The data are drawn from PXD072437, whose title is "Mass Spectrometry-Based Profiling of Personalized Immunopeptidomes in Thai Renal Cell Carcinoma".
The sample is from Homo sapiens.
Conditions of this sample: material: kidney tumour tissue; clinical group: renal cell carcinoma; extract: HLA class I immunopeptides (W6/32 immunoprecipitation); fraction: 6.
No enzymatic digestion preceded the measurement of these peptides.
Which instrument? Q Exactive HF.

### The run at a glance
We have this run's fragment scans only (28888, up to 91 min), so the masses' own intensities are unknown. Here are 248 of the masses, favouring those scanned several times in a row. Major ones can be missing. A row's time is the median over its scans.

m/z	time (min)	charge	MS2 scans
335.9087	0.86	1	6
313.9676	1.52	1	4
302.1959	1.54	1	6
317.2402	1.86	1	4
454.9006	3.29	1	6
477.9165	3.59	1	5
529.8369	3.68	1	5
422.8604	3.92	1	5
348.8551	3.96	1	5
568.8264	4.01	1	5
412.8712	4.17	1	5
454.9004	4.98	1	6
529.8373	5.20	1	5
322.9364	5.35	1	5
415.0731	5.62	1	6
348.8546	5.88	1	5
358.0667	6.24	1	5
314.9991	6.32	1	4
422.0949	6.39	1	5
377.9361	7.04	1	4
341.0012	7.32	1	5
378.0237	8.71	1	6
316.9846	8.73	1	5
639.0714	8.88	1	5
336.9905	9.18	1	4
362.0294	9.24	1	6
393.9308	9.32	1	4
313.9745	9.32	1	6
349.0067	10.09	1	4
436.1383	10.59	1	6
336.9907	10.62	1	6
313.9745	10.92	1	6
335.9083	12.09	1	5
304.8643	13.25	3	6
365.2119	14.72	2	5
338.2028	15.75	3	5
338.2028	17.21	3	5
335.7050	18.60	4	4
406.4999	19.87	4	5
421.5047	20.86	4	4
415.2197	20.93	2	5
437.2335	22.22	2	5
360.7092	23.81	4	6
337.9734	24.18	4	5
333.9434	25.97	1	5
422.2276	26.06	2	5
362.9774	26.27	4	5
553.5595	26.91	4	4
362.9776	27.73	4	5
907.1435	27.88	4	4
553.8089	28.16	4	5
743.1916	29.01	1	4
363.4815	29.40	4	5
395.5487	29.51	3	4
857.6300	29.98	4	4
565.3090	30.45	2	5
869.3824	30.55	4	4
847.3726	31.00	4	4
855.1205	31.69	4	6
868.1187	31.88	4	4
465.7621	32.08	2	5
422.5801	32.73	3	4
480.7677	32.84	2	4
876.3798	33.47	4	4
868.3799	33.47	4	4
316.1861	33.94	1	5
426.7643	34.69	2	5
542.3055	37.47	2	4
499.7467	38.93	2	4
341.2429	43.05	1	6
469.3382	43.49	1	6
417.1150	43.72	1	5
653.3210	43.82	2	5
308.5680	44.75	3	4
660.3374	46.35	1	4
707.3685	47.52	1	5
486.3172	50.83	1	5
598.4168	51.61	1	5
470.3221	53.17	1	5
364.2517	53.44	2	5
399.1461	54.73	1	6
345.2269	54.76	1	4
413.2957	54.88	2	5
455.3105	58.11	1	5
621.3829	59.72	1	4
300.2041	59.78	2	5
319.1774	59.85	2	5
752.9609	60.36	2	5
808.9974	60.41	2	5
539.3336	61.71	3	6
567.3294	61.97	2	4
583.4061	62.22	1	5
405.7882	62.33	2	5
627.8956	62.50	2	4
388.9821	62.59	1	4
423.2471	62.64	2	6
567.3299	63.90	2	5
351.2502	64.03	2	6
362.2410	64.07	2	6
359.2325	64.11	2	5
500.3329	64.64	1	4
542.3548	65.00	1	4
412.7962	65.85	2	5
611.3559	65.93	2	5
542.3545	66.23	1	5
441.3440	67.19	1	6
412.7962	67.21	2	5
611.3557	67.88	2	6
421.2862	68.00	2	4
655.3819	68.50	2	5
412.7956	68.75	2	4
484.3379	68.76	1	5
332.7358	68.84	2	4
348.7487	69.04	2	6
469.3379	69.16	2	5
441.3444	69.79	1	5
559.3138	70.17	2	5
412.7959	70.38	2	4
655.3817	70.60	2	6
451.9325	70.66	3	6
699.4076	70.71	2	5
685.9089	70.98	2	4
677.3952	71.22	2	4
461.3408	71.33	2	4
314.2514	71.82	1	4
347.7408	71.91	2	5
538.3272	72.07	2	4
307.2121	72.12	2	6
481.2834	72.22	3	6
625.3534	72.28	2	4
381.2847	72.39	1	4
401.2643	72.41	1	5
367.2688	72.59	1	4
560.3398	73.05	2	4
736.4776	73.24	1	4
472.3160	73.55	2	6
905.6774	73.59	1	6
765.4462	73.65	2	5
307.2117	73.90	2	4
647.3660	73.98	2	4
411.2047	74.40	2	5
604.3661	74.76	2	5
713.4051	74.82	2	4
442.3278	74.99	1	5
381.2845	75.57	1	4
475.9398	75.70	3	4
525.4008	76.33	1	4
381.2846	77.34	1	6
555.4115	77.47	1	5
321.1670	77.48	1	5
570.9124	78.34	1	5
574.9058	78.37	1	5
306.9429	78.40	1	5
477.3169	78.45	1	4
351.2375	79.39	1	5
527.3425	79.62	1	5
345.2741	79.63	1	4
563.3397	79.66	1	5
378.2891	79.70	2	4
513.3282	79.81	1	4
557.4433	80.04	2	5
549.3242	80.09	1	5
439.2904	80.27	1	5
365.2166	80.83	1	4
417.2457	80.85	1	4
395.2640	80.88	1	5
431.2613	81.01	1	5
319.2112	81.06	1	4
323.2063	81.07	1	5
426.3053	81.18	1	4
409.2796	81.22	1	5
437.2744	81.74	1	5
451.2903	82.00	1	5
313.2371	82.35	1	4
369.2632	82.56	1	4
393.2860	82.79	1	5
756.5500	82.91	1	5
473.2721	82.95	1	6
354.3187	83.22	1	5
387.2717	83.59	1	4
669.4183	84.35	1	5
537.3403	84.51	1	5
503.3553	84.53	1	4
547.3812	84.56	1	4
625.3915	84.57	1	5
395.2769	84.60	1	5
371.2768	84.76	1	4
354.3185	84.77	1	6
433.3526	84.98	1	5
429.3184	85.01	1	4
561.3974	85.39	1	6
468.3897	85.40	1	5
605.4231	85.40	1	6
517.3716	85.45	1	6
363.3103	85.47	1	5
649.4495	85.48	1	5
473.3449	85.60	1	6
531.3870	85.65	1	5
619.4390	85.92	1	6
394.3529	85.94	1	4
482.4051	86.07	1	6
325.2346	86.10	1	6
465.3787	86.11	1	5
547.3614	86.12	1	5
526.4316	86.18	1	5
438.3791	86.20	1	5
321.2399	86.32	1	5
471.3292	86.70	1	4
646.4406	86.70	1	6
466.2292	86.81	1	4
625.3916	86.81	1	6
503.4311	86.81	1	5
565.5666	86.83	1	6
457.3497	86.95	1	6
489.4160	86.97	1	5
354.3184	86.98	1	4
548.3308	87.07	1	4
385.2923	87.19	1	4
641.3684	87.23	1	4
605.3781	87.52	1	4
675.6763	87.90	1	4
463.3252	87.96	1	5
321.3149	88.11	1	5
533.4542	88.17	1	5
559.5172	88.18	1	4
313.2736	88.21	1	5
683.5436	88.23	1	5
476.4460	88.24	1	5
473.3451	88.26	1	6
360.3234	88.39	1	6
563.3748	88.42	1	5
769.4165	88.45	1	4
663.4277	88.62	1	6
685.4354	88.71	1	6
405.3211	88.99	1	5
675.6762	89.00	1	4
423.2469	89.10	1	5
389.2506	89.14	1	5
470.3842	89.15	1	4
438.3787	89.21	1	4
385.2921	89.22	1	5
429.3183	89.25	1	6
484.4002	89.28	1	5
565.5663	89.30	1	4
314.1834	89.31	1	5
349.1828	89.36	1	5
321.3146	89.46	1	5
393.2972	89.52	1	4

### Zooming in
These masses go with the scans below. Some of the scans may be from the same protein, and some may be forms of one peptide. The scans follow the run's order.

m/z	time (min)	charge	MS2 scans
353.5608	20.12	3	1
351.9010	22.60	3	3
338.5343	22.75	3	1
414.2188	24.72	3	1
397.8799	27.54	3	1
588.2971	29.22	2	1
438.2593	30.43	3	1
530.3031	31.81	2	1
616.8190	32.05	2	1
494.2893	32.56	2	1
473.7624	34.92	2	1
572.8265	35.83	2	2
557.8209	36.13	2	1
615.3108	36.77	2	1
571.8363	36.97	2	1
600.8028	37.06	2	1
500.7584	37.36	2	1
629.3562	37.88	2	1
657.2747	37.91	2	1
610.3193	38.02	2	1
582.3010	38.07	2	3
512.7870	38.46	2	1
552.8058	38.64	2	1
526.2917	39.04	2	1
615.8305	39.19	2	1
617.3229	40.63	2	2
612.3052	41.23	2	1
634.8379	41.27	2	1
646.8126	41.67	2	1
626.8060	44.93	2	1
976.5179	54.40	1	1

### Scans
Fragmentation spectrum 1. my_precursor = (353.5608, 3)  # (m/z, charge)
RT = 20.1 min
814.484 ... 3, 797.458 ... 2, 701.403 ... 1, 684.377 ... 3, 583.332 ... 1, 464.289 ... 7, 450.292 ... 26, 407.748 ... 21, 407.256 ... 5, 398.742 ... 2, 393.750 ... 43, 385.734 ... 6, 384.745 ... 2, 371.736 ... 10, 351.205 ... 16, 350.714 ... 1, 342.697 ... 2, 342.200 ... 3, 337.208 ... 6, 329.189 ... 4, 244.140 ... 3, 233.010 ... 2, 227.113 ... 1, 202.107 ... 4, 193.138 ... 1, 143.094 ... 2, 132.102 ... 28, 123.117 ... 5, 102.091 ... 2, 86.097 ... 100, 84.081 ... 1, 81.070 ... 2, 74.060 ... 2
Top candidate: SRSRITLLL [moderate, 80%]; alternatively RSRTSILII [very weak, 15%]
Source protein: E3 ubiquitin-protein ligase HECW2 (HECW2, Q9P2P5), if the peptide is right
Labelled peaks for the first candidate: [(132.10, "y1"), (244.14, "b2"), (701.40, "b6"), (351.21, "b6^2+"), (814.48, "b7"), (407.75, "b7^2+"), (464.29, "b8^2+"), (227.11, "b2-NH3"), (583.33, "b5-NH3"), (684.38, "b6-NH3"), (342.20, "b6-H2O^2+"), (797.46, "b7-NH3"), (398.74, "b7-H2O^2+"), (74.06, "Imm-T"), (86.10, "Imm-L/I")]

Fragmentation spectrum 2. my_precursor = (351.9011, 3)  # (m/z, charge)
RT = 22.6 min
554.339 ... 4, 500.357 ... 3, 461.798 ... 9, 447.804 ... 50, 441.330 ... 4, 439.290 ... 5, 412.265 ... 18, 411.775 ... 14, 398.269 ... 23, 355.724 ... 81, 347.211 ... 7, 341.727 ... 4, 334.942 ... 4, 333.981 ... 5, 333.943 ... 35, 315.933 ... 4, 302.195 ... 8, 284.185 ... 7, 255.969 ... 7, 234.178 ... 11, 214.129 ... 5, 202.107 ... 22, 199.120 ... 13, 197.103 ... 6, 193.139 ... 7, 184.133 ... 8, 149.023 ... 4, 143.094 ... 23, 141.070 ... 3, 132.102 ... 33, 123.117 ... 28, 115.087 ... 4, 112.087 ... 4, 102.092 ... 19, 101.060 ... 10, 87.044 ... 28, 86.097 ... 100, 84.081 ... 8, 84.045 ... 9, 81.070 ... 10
Top candidate: GRLQVRLVL [very strong, 99%]
Source protein: Chondroitin sulfate proteoglycan 4 (CSPG4, Q6UVK1)
Labelled peaks: [(132.10, "y1"), (500.36, "y4"), (214.13, "b2"), (554.34, "b5"), (355.72, "b6^2+"), (412.27, "b7^2+"), (461.80, "b8^2+"), (197.10, "b2-NH3"), (347.21, "b6-NH3^2+"), (84.05, "Imm-Q-NH3"), (86.10, "Imm-L/I"), (112.09, "Imm-R-NH3")]

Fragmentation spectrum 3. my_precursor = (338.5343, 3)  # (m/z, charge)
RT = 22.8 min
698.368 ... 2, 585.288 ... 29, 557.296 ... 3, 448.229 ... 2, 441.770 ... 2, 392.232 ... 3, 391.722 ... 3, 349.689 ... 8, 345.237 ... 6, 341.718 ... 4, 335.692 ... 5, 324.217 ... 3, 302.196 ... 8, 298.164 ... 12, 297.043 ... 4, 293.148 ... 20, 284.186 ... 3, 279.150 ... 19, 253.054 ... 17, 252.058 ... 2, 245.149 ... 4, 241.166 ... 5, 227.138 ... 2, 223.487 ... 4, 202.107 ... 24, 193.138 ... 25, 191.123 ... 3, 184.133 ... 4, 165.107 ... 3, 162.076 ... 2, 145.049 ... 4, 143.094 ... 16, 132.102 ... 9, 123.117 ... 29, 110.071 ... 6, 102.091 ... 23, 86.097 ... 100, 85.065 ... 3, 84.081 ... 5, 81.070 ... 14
Top candidate: GRSFHILAI [very strong, 98%]
Source protein: Nucleoporin SEH1 (SEH1L, Q96EE3)
Labelled peaks: [(132.10, "y1"), (448.23, "b4"), (585.29, "b5"), (293.15, "b5^2+"), (698.37, "b6"), (349.69, "b6^2+"), (557.30, "a5"), (86.10, "Imm-L/I"), (110.07, "Imm-H")]

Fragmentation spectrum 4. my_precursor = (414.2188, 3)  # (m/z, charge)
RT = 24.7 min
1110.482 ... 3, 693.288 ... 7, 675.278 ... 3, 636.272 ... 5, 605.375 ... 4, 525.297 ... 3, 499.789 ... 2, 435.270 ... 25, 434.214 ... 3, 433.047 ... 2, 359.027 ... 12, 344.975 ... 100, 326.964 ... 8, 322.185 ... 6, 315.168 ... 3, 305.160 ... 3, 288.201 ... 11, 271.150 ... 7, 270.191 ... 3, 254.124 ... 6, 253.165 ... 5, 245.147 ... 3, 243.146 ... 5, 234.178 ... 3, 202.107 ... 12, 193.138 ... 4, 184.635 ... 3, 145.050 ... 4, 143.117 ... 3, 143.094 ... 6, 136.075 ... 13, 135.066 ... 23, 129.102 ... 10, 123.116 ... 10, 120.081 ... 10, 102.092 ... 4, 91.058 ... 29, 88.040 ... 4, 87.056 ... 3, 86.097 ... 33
Top candidate: NRYSDGLLRF [very strong, 99%]
Source protein: Leucine zipper putative tumor suppressor 1 (LZTS1, Q9Y250)
Labelled peaks: [(322.19, "y2"), (435.27, "y3"), (605.38, "y5"), (271.15, "b2"), (434.21, "b3"), (636.27, "b5"), (693.29, "b6"), (305.16, "y2-NH3"), (254.12, "b2-NH3"), (675.28, "b6-H2O"), (87.06, "a1"), (86.10, "Imm-L/I"), (88.04, "Imm-D"), (120.08, "Imm-F"), (136.08, "Imm-Y")]

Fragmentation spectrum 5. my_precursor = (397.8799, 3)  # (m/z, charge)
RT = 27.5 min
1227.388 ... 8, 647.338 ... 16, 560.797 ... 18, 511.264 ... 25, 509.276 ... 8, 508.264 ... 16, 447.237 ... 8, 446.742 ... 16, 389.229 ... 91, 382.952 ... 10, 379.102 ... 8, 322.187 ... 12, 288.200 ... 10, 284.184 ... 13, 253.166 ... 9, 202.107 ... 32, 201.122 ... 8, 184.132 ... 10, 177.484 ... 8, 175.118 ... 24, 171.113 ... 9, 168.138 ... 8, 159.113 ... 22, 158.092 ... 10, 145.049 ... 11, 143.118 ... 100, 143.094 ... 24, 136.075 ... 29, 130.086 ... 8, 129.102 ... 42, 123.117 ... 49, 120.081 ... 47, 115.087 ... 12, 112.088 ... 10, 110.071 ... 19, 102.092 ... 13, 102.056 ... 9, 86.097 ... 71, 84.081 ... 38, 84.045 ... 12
Top candidate: AVEDLRWFR [very strong, 99%]
Source protein: Protein kinase C and casein kinase substrate in neurons protein 2 (PACSIN2, Q9UNF0)
Labelled peaks: [(175.12, "y1"), (322.19, "y2"), (508.26, "y3"), (389.23, "y5^2+"), (446.74, "y6^2+"), (511.26, "y7^2+"), (560.80, "y8^2+"), (171.11, "b2"), (158.09, "y1-NH3"), (647.34, "y4-NH3"), (143.12, "a2"), (84.05, "Imm-E-H2O"), (86.10, "Imm-L/I"), (102.06, "Imm-E"), (112.09, "Imm-R-NH3"), (120.08, "Imm-F")]

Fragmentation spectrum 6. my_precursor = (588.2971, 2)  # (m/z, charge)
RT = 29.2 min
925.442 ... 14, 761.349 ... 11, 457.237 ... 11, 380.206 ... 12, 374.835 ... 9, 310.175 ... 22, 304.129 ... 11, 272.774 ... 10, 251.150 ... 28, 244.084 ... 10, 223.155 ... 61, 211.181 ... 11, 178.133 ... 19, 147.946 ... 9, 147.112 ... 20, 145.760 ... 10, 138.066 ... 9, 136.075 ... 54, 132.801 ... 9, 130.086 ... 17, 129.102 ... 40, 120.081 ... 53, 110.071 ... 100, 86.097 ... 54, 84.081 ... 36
Top candidate: HIFSSFFYK [very strong, 99%]
Source protein: Sentrin-specific protease 6 (SENP6, Q9GZR1) (or a close relative)
Labelled peaks: [(147.11, "y1"), (310.18, "y2"), (925.44, "y7"), (251.15, "b2"), (129.10, "y1-H2O"), (130.09, "y1-NH3"), (761.35, "y6-NH3"), (380.21, "b3-H2O"), (223.16, "a2"), (84.08, "Imm-K-NH3"), (86.10, "Imm-L/I"), (110.07, "Imm-H"), (120.08, "Imm-F"), (136.08, "Imm-Y")]

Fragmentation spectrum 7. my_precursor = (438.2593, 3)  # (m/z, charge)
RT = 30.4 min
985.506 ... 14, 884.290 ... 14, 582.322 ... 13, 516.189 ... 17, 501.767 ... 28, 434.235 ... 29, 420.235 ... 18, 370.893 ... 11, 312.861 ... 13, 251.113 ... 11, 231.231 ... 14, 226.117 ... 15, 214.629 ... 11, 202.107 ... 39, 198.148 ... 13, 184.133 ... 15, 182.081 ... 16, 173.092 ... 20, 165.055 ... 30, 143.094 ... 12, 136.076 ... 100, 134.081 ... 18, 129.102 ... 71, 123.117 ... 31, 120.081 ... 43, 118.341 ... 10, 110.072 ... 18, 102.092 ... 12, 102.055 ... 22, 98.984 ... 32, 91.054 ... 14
Top candidate: unidentified

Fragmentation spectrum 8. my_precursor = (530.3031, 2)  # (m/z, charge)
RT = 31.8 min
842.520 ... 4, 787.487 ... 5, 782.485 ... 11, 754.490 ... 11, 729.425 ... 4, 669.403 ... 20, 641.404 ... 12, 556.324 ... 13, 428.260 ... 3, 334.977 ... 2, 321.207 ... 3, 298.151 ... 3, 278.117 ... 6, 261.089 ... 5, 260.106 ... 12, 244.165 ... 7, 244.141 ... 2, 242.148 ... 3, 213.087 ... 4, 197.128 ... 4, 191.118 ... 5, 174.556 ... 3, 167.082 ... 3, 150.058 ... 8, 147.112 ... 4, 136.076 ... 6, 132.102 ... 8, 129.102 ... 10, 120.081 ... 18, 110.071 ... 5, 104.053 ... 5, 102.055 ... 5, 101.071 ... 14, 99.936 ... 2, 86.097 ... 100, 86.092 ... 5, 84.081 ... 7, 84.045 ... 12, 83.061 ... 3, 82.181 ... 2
Top candidate: SRALQLLQM [very strong, 99%]
Source protein: RNA cytidine acetyltransferase (NAT10, Q9H0A0)
Labelled peaks: [(150.06, "y1"), (278.12, "y2"), (244.14, "b2"), (428.26, "b4"), (556.32, "b5"), (669.40, "b6"), (782.49, "b7"), (260.11, "y2-H2O"), (261.09, "y2-NH3"), (298.15, "b3-NH3"), (754.49, "a7"), (242.15, "internal LQ"), (84.05, "Imm-Q-NH3"), (86.10, "Imm-L/I"), (101.07, "Imm-Q"), (104.05, "Imm-M")]

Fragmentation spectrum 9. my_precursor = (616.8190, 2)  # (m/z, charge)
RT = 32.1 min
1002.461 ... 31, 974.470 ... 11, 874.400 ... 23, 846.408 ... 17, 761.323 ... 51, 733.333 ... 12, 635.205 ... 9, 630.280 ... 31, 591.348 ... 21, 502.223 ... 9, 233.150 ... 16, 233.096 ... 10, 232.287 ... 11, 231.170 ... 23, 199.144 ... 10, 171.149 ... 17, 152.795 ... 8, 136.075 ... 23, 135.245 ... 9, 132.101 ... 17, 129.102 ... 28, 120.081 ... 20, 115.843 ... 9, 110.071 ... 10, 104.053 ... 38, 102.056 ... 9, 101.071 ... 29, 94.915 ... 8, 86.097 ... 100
Top candidate: RETDQMLQVL [very strong, 99%]
Source protein: Utrophin (UTRN, P46939)
Labelled peaks: [(132.10, "y1"), (231.17, "y2"), (502.22, "b4"), (630.28, "b5"), (761.32, "b6"), (874.40, "b7"), (1002.46, "b8"), (846.41, "a7"), (974.47, "a8"), (86.10, "Imm-L/I"), (101.07, "Imm-Q"), (102.06, "Imm-E"), (104.05, "Imm-M")]

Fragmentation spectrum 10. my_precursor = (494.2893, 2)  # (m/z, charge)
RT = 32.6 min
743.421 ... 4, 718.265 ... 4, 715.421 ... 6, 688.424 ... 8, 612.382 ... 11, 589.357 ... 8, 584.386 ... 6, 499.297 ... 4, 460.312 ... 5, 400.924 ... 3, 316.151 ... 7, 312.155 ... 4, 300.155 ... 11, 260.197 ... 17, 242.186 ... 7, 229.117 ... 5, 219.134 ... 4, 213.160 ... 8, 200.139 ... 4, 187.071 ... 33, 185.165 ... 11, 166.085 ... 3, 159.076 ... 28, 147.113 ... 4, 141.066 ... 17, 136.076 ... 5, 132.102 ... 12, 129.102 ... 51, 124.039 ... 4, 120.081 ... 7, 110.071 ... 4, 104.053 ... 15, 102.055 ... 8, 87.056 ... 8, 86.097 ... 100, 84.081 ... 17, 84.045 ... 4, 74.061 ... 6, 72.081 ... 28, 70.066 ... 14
Top candidate: GELVESLKL [very strong, 99%]
Source protein: SNF-related serine/threonine-protein kinase (SNRK, Q9NRH2)
Labelled peaks: [(132.10, "y1"), (260.20, "y2"), (460.31, "y4"), (589.36, "y5"), (688.42, "y6"), (187.07, "b2"), (300.16, "b3"), (242.19, "y2-H2O"), (159.08, "a2"), (185.17, "internal LV-CO"), (213.16, "internal LV"), (229.12, "internal VE"), (316.15, "internal VES"), (72.08, "Imm-V"), (84.05, "Imm-E-H2O"), (84.08, "Imm-K-NH3"), (86.10, "Imm-L/I"), (102.06, "Imm-E")]

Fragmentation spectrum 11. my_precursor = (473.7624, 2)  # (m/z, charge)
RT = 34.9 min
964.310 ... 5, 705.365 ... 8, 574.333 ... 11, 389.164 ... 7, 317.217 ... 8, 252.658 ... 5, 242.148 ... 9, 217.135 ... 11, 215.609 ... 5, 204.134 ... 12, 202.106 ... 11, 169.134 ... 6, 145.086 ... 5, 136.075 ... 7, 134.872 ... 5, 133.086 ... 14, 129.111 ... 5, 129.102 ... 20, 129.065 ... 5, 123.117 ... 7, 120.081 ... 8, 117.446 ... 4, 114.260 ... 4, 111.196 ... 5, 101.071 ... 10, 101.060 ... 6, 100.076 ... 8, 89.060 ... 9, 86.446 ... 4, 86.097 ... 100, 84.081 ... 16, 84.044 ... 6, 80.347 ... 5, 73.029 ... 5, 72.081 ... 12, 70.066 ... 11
Top candidate: GALMWALGK [very strong, 98%]
Source protein: EH domain-containing protein 2 (EHD2, Q9NZN4)
Labelled peaks: [(204.13, "y2"), (317.22, "y3"), (574.33, "y5"), (705.37, "y6"), (129.07, "b2"), (242.15, "b3"), (129.10, "y1-H2O"), (101.07, "a2"), (389.16, "internal MWA"), (84.08, "Imm-K-NH3"), (86.10, "Imm-L/I")]

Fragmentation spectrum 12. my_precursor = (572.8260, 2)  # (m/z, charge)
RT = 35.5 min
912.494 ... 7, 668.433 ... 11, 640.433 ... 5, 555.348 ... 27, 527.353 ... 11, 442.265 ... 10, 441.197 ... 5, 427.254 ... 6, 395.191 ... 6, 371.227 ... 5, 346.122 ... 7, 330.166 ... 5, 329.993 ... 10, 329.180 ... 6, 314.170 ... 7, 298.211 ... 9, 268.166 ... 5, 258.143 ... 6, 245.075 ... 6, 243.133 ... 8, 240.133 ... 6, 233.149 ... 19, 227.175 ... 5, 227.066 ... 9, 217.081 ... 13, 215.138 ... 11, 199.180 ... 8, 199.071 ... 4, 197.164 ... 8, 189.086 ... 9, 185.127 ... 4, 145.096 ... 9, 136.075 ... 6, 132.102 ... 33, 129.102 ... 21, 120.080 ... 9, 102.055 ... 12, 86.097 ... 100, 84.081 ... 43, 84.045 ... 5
Top candidate: KEALLIEDTL [very strong, 99%]
Source protein: ATP-binding cassette sub-family C member 3 (ABCC3, O15438)
Labelled peaks: [(132.10, "y1"), (233.15, "y2"), (258.14, "b2"), (329.18, "b3"), (442.27, "b4"), (555.35, "b5"), (668.43, "b6"), (912.49, "b8"), (215.14, "y2-H2O"), (330.17, "y3-H2O"), (240.13, "b2-H2O"), (527.35, "a5"), (640.43, "a6"), (185.13, "internal AL"), (189.09, "internal DT-CO"), (199.07, "internal DT-H2O"), (199.18, "internal LL-CO"), (217.08, "internal DT"), (227.07, "internal ED-H2O"), (227.18, "internal LL"), (243.13, "internal IE"), (245.08, "internal ED"), (298.21, "internal ALL"), (314.17, "internal EAL"), (346.12, "internal EDT"), (427.25, "internal EALL"), (84.05, "Imm-E-H2O"), (84.08, "Imm-K-NH3"), (86.10, "Imm-L/I"), (102.06, "Imm-E")]

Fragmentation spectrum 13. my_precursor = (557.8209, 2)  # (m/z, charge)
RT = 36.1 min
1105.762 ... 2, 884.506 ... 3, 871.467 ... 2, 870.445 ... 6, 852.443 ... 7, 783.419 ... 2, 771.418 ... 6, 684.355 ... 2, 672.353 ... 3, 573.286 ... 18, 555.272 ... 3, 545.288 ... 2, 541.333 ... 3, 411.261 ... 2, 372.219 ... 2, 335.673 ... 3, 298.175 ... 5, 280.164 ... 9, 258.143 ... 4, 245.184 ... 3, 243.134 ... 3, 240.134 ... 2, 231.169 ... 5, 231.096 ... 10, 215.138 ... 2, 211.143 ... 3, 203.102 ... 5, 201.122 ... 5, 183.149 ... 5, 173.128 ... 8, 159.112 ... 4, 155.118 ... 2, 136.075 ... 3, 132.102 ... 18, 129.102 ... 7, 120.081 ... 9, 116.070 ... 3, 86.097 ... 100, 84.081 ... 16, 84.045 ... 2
Top candidate: KEESVPLSIL [very strong, 99%]
Source protein: Sterol regulatory element-binding protein 1 (SREBF1, P36956)
Labelled peaks: [(132.10, "y1"), (245.18, "y2"), (258.14, "b2"), (573.29, "b5"), (335.67, "b6^2+"), (783.42, "b7"), (870.45, "b8"), (240.13, "b2-H2O"), (555.27, "b5-H2O"), (852.44, "b8-H2O"), (545.29, "a5"), (173.13, "internal LS-CO"), (183.15, "internal PL-CO"), (201.12, "internal LS"), (211.14, "internal PL"), (280.16, "internal PLS-H2O"), (298.18, "internal PLS"), (411.26, "internal PLSI"), (84.05, "Imm-E-H2O"), (84.08, "Imm-K-NH3"), (86.10, "Imm-L/I")]

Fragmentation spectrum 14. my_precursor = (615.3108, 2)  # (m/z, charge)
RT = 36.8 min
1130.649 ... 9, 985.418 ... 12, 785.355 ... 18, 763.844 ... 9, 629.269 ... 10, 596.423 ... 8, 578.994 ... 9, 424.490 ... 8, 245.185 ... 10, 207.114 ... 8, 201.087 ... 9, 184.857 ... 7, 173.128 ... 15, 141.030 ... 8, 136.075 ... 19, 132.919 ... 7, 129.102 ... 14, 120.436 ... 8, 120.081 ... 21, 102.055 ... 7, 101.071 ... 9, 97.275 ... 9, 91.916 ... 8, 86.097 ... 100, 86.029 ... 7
Top candidate: TEHFNGVAELL [strong, 90%]
Source protein: Serine/threonine-protein phosphatase 2A 56 kDa regulatory subunit alpha isoform (PPP2R5A, Q15172) (or a close relative)
Labelled peaks: [(245.19, "y2"), (629.27, "b5"), (785.36, "b7"), (985.42, "b9"), (201.09, "internal AE"), (86.10, "Imm-L/I"), (102.06, "Imm-E"), (120.08, "Imm-F")]

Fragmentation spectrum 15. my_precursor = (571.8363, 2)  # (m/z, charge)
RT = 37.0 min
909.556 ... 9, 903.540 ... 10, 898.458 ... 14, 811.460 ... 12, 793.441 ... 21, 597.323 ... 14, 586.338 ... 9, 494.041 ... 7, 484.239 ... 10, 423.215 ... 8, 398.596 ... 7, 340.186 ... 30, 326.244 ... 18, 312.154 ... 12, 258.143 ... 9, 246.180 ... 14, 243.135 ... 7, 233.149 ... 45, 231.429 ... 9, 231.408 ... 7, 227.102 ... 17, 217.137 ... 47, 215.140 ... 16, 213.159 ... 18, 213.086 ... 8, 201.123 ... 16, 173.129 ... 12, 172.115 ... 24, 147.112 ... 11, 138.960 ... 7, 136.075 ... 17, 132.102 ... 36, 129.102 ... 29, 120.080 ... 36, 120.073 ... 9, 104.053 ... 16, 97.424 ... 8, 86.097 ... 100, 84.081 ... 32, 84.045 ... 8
Top candidate: KEPEIITVTL [very strong, 99%]
Source protein: Afadin (AFDN, P55196)
Labelled peaks: [(132.10, "y1"), (233.15, "y2"), (258.14, "b2"), (484.24, "b4"), (597.32, "b5"), (811.46, "b7"), (215.14, "y2-H2O"), (793.44, "b7-H2O"), (340.19, "internal PEI"), (84.05, "Imm-E-H2O"), (84.08, "Imm-K-NH3"), (86.10, "Imm-L/I")]

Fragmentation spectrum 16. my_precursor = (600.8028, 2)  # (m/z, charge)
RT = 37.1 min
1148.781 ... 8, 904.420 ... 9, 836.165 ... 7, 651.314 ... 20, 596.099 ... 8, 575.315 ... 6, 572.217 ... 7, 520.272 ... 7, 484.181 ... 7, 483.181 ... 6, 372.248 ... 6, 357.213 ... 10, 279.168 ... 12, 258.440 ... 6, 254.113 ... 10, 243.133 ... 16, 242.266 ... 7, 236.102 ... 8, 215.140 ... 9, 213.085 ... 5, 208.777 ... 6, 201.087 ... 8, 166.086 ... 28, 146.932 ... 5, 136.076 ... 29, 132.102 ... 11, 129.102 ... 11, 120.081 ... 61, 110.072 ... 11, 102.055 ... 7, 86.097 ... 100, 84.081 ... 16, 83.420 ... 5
Top candidate: KEVYMPSSIF [very strong, 99%]
Source protein: Complement C4-A (C4A, P0C0L4) (or a close relative)
Labelled peaks: [(166.09, "y1"), (279.17, "y2"), (357.21, "b3"), (520.27, "b4"), (651.31, "b5"), (904.42, "b8-H2O"), (84.08, "Imm-K-NH3"), (86.10, "Imm-L/I"), (102.06, "Imm-E"), (120.08, "Imm-F"), (136.08, "Imm-Y")]

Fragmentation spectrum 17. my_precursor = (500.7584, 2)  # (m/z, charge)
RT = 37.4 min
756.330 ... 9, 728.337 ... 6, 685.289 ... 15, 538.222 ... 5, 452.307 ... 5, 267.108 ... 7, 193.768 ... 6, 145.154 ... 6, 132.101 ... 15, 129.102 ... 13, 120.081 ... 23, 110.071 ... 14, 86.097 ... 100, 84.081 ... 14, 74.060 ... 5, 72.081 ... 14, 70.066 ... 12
Top candidate: HEVGDFAIL [very strong, 99%]
Source protein: Zinc transporter SLC39A7 (SLC39A7, Q92504) (or a close relative)
Labelled peaks: [(132.10, "y1"), (267.11, "b2"), (538.22, "b5"), (685.29, "b6"), (756.33, "b7"), (728.34, "a7"), (72.08, "Imm-V"), (86.10, "Imm-L/I"), (110.07, "Imm-H"), (120.08, "Imm-F")]

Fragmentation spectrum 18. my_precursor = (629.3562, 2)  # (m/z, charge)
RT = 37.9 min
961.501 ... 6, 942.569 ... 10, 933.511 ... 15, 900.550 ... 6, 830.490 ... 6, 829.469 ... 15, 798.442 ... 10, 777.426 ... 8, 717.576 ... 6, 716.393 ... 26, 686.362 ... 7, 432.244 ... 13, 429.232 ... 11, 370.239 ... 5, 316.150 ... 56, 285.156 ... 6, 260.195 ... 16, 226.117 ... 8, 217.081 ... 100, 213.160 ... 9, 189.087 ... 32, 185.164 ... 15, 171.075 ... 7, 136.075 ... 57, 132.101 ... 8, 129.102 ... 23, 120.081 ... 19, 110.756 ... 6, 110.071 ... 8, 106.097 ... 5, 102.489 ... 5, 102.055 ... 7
Top candidate: SEVLIGNLGDKL [very strong, 99%]
Source protein: Exocyst complex component 4 (EXOC4, Q96A65)
Labelled peaks: [(132.10, "y1"), (260.20, "y2"), (432.24, "y4"), (716.39, "y7"), (829.47, "y8"), (942.57, "y9"), (217.08, "b2"), (316.15, "b3"), (429.23, "b4"), (189.09, "a2"), (185.16, "internal VL-CO"), (213.16, "internal VL"), (285.16, "internal IGN"), (102.06, "Imm-E")]

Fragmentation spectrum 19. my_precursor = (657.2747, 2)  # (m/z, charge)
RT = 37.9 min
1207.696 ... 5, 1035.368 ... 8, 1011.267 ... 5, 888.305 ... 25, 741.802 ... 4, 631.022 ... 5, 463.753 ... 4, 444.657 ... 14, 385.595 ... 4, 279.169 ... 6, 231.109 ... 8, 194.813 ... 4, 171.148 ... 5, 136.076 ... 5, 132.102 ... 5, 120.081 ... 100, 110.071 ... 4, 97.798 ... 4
Top candidate: [Gln->pyro-Glu]-QEHHEEDFFL [strong, 90%]
Source protein: Gamma-aminobutyric acid receptor-associated protein (GABARAP, O95166)
Labelled peaks: [(132.10, "y1"), (279.17, "y2"), (888.31, "b7"), (444.66, "b7^2+"), (1035.37, "b8"), (110.07, "Imm-H"), (120.08, "Imm-F")]

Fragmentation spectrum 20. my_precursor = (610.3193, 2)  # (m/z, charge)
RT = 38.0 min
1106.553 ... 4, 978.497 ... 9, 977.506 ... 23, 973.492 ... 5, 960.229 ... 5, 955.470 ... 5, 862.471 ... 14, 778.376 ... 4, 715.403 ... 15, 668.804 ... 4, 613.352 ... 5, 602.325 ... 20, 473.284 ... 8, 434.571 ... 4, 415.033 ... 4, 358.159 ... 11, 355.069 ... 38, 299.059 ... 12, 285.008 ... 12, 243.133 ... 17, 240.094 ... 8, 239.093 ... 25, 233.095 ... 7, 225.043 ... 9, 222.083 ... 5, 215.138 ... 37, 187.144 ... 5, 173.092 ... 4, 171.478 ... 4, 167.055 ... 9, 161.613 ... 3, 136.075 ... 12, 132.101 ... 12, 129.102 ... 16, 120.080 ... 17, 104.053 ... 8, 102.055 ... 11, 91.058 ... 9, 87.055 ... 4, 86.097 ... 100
Top candidate: LEDFIENARL [very strong, 99%]
Source protein: Eukaryotic translation initiation factor 3 subunit E (EIF3E, P60228)
Labelled peaks: [(132.10, "y1"), (473.28, "y4"), (602.33, "y5"), (715.40, "y6"), (862.47, "y7"), (977.51, "y8"), (1106.55, "y9"), (243.13, "b2"), (358.16, "b3"), (215.14, "a2"), (86.10, "Imm-L/I"), (87.06, "Imm-N"), (102.06, "Imm-E"), (120.08, "Imm-F")]

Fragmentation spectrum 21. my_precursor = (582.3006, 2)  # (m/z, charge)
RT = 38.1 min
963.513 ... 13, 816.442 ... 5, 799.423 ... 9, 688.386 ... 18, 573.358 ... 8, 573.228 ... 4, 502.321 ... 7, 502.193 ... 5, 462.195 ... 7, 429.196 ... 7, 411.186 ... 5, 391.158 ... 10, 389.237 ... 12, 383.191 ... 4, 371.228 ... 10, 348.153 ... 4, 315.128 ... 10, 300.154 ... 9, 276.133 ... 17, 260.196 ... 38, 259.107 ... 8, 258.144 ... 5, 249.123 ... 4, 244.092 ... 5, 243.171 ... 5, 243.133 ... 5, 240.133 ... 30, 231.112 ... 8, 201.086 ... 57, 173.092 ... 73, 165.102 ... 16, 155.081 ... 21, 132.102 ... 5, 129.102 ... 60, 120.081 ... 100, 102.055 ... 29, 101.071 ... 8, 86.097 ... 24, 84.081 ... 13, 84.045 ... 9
Top candidate: AEFQDALEKL [very strong, 99%]
Source protein: Complement C4-A (C4A, P0C0L4) (or a close relative)
Labelled peaks: [(132.10, "y1"), (260.20, "y2"), (389.24, "y3"), (502.32, "y4"), (573.36, "y5"), (688.39, "y6"), (816.44, "y7"), (963.51, "y8"), (201.09, "b2"), (348.15, "b3"), (243.17, "y2-NH3"), (371.23, "y3-H2O"), (799.42, "y7-NH3"), (573.23, "b5-H2O"), (173.09, "a2"), (240.13, "internal EK-H2O"), (243.13, "internal LE"), (244.09, "internal QD"), (258.14, "internal EK"), (276.13, "internal FQ"), (300.15, "internal DAL"), (315.13, "internal QDA"), (391.16, "internal FQD"), (429.20, "internal DALE"), (462.20, "internal FQDA"), (84.05, "Imm-E-H2O"), (84.08, "Imm-K-NH3"), (86.10, "Imm-L/I"), (101.07, "Imm-Q"), (102.06, "Imm-E"), (120.08, "Imm-F")]

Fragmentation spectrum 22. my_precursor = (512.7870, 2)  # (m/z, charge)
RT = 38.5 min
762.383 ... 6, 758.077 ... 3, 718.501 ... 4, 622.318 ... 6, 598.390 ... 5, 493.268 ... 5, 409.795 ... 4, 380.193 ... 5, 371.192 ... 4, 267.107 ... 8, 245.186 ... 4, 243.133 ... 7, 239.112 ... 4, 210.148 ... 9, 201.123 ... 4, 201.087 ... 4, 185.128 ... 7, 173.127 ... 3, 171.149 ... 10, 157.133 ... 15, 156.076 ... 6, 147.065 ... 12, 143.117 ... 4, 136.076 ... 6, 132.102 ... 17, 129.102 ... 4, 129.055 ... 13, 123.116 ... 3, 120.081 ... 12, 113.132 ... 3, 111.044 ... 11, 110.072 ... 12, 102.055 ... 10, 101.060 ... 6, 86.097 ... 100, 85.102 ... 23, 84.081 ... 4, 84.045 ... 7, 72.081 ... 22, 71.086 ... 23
Top candidate: HELLEASLL [strong, 90%]; alternatively IEIHEGTIL [very weak, 5%]
Source protein: Calcineurin-binding protein cabin-1 (CABIN1, Q9Y6J0)
Labelled peaks for the first candidate: [(132.10, "y1"), (245.19, "y2"), (267.11, "b2"), (380.19, "b3"), (493.27, "b4"), (622.32, "b5"), (762.38, "b7-H2O"), (239.11, "a2"), (173.13, "internal SL-CO"), (201.09, "internal EA"), (201.12, "internal SL"), (243.13, "internal EL"), (84.05, "Imm-E-H2O"), (86.10, "Imm-L/I"), (102.06, "Imm-E"), (110.07, "Imm-H")]

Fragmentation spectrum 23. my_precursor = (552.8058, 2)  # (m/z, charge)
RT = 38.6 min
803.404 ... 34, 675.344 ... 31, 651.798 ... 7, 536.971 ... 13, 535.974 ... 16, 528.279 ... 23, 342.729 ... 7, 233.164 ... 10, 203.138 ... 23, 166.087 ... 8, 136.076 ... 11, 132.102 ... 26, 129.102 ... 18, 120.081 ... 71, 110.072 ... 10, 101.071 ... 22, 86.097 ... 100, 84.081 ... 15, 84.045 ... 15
Top candidate: REEIFQVAL [very strong, 99%]
Source protein: Ligand of Numb protein X 2 (LNX2, Q8N448)
Labelled peaks: [(132.10, "y1"), (203.14, "y2"), (528.28, "b4"), (675.34, "b5"), (803.40, "b6"), (84.05, "Imm-E-H2O"), (86.10, "Imm-L/I"), (101.07, "Imm-Q"), (120.08, "Imm-F")]

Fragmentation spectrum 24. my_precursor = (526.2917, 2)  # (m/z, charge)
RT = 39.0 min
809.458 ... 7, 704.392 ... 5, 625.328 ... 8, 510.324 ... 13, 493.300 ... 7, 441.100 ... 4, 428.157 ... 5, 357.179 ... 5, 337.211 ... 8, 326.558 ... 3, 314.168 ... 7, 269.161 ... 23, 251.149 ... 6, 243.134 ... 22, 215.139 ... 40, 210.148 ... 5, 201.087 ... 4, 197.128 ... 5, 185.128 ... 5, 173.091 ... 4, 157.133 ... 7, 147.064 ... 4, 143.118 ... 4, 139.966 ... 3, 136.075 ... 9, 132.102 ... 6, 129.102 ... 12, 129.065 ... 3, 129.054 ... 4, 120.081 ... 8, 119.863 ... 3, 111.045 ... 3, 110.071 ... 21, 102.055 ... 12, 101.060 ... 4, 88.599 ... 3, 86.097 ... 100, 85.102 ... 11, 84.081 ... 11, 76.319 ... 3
Top candidate: LEAIDQLHL [very strong, 99%]
Source protein: Alpha-actinin-4 (ACTN4, O43707)
Labelled peaks: [(132.10, "y1"), (269.16, "y2"), (625.33, "y5"), (809.46, "y7"), (243.13, "b2"), (314.17, "b3"), (251.15, "y2-H2O"), (215.14, "a2"), (157.13, "internal AI-CO"), (173.09, "internal EA-CO"), (185.13, "internal AI"), (201.09, "internal EA"), (357.18, "internal IDQ"), (86.10, "Imm-L/I"), (102.06, "Imm-E"), (110.07, "Imm-H")]

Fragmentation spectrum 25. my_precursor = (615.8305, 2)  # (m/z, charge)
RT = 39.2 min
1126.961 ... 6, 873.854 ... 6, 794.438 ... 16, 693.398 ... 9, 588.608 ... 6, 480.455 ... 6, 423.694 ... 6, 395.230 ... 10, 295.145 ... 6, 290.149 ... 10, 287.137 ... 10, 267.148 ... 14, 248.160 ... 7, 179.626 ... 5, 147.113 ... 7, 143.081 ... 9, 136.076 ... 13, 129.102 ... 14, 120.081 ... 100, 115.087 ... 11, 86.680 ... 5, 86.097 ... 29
Top candidate: AAFFTGQIFTK [very strong, 99%]
Source protein: Krev interaction trapped protein 1 (KRIT1, O00522)
Labelled peaks: [(147.11, "y1"), (248.16, "y2"), (395.23, "y3"), (693.40, "y6"), (794.44, "y7"), (143.08, "b2"), (290.15, "b3"), (129.10, "y1-H2O"), (115.09, "a2"), (267.15, "internal FF-CO"), (287.14, "internal TGQ"), (295.15, "internal FF"), (86.10, "Imm-L/I"), (120.08, "Imm-F")]

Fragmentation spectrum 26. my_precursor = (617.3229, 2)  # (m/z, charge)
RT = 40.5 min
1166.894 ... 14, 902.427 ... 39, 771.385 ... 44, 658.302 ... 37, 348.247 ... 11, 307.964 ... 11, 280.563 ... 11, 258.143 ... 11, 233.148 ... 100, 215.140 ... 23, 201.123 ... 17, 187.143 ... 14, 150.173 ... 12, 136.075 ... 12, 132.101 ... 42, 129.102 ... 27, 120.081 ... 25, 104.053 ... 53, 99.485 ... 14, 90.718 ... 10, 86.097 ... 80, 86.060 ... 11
Top candidate: KEAVDDIMVTL [very strong, 99%]
Source protein: Talin-2 (TLN2, Q9Y4G6)
Labelled peaks: [(132.10, "y1"), (233.15, "y2"), (258.14, "b2"), (658.30, "b6"), (771.39, "b7"), (902.43, "b8"), (215.14, "y2-H2O"), (201.12, "internal VT"), (86.10, "Imm-L/I"), (104.05, "Imm-M")]

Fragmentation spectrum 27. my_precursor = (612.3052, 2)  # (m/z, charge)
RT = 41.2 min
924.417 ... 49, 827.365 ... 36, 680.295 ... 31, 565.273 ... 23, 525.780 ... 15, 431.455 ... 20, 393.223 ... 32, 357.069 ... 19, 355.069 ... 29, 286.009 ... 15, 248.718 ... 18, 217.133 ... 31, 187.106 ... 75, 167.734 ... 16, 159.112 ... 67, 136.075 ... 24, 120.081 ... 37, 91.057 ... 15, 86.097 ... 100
Top candidate: SVLPFDGDFAR [very strong, 99%]
Source protein: Max dimerization protein 4 (MXD4, Q14582)
Labelled peaks: [(393.22, "y3"), (565.27, "y5"), (680.30, "y6"), (827.37, "y7"), (924.42, "y8"), (187.11, "b2"), (159.11, "a2"), (86.10, "Imm-L/I"), (120.08, "Imm-F")]

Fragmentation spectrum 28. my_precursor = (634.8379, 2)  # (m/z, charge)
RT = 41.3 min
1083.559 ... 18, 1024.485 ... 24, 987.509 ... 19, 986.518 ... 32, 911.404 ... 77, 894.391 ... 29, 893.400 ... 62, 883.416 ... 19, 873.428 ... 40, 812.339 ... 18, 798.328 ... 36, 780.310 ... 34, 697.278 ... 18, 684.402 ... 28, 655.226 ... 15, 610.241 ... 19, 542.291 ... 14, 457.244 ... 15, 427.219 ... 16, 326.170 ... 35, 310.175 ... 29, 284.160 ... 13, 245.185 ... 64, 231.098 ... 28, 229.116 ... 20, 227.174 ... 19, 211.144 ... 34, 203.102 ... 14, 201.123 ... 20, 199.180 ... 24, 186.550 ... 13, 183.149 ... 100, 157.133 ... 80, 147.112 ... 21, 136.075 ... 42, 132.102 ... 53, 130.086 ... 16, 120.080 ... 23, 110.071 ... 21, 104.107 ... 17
Top candidate: VEDEHSTLLIL [very strong, 99%]
Source protein: Huntingtin (HTT, P42858)
Labelled peaks: [(132.10, "y1"), (245.19, "y2"), (229.12, "b2"), (610.24, "b5"), (697.28, "b6"), (798.33, "b7"), (911.40, "b8"), (1024.49, "b9"), (227.17, "y2-H2O"), (780.31, "b7-H2O"), (893.40, "b8-H2O"), (201.12, "a2"), (883.42, "a8"), (110.07, "Imm-H")]

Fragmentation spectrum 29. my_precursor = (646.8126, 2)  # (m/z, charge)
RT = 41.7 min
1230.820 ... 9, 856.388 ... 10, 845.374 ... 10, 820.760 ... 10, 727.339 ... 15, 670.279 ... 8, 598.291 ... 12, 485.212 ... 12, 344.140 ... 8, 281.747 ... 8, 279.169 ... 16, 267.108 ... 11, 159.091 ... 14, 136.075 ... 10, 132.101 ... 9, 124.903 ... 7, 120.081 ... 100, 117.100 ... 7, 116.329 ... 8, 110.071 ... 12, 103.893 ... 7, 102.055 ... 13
Top candidate: HEAFIEEGTFL [very strong, 99%]
Source protein: S-adenosylmethionine synthase isoform type-2 (MAT2A, P31153)
Labelled peaks: [(132.10, "y1"), (279.17, "y2"), (267.11, "b2"), (485.21, "b4"), (598.29, "b5"), (727.34, "b6"), (856.39, "b7"), (102.06, "Imm-E"), (110.07, "Imm-H"), (120.08, "Imm-F")]

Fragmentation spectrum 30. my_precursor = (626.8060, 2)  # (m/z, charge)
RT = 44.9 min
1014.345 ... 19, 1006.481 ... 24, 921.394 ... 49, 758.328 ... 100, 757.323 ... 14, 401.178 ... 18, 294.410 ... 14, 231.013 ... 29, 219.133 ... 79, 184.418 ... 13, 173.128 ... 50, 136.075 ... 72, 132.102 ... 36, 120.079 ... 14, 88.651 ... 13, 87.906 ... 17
Top candidate: REDIEDYISL [very strong, 99%]
Source protein: Mediator of RNA polymerase II transcription subunit 24 (MED24, O75448)
Labelled peaks: [(132.10, "y1"), (219.13, "y2"), (401.18, "b3"), (758.33, "b6"), (921.39, "b7"), (136.08, "Imm-Y")]

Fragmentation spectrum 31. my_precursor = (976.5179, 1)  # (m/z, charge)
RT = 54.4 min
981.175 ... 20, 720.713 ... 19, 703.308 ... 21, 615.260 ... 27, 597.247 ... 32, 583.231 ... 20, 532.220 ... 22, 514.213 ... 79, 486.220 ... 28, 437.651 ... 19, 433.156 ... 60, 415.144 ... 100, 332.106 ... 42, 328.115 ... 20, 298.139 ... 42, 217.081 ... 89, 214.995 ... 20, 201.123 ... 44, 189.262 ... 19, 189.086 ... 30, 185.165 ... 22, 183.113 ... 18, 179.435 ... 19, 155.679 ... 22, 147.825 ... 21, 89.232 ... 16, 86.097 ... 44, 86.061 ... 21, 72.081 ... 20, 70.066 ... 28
Top candidate: SEDTVISIL [very strong, 98%]
Source protein: Catenin delta-1 (CTNND1, O60716)
Labelled peaks: [(217.08, "b2"), (332.11, "b3"), (433.16, "b4"), (532.22, "b5"), (415.14, "b4-H2O"), (514.21, "b5-H2O"), (189.09, "a2"), (183.11, "internal TV-H2O"), (201.12, "internal TV"), (72.08, "Imm-V"), (86.10, "Imm-L/I")]

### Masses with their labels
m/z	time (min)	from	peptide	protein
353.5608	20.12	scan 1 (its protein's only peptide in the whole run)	SRSRITLLL (uncertain)	HECW2, if the peptide is right (rests on one peptide)
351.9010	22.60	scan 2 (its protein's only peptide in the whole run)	GRLQVRLVL	CSPG4 (rests on one peptide)
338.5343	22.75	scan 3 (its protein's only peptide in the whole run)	GRSFHILAI	SEH1L (rests on one peptide)
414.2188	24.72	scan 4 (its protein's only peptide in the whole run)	NRYSDGLLRF	LZTS1 (rests on one peptide)
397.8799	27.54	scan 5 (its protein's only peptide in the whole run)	AVEDLRWFR	PACSIN2 (rests on one peptide)
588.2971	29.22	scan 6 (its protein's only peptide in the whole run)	HIFSSFFYK	SENP6 (or a close relative) (rests on one peptide)
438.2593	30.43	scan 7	unlabelled	-
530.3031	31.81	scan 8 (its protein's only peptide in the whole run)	SRALQLLQM	NAT10 (rests on one peptide)
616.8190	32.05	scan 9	RETDQMLQVL	UTRN
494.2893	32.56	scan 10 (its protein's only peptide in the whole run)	GELVESLKL	SNRK (rests on one peptide)
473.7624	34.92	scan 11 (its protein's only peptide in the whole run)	GALMWALGK	EHD2 (rests on one peptide)
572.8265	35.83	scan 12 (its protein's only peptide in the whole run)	KEALLIEDTL	ABCC3 (rests on one peptide)
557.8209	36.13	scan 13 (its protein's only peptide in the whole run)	KEESVPLSIL	SREBF1 (rests on one peptide)
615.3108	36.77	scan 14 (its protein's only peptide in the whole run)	TEHFNGVAELL	PPP2R5A (or a close relative) (rests on one peptide)
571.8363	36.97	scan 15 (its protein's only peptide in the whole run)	KEPEIITVTL	AFDN (rests on one peptide)
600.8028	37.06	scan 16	KEVYMPSSIF	C4A (or a close relative)
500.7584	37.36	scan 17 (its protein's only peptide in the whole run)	HEVGDFAIL	SLC39A7 (or a close relative) (rests on one peptide)
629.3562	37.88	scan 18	SEVLIGNLGDKL	EXOC4
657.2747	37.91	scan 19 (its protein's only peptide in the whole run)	[Gln->pyro-Glu]-QEHHEEDFFL	GABARAP (rests on one peptide)
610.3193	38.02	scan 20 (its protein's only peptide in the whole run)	LEDFIENARL	EIF3E (rests on one peptide)
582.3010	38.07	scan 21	AEFQDALEKL	C4A (or a close relative)
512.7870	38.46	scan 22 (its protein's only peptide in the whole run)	HELLEASLL	CABIN1 (rests on one peptide)
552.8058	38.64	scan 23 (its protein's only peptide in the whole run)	REEIFQVAL	LNX2 (rests on one peptide)
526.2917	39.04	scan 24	LEAIDQLHL	ACTN4
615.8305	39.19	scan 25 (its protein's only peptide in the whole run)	AAFFTGQIFTK	KRIT1 (rests on one peptide)
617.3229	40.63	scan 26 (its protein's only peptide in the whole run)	KEAVDDIMVTL	TLN2 (rests on one peptide)
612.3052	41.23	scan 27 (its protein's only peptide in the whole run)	SVLPFDGDFAR	MXD4 (rests on one peptide)
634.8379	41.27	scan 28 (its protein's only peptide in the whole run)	VEDEHSTLLIL	HTT (rests on one peptide)
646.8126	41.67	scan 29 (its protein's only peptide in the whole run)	HEAFIEEGTFL	MAT2A (rests on one peptide)
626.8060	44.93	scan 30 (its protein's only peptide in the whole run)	REDIEDYISL	MED24 (rests on one peptide)
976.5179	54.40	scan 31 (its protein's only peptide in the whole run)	SEDTVISIL	CTNND1 (rests on one peptide)

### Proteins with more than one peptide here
- Scans 16 and 21: 2 peptides of Complement C4-A (C4A, P0C0L4). These scans cover residues 189-198 and 317-326 of its 1744 residues. Each could also come from a close relative.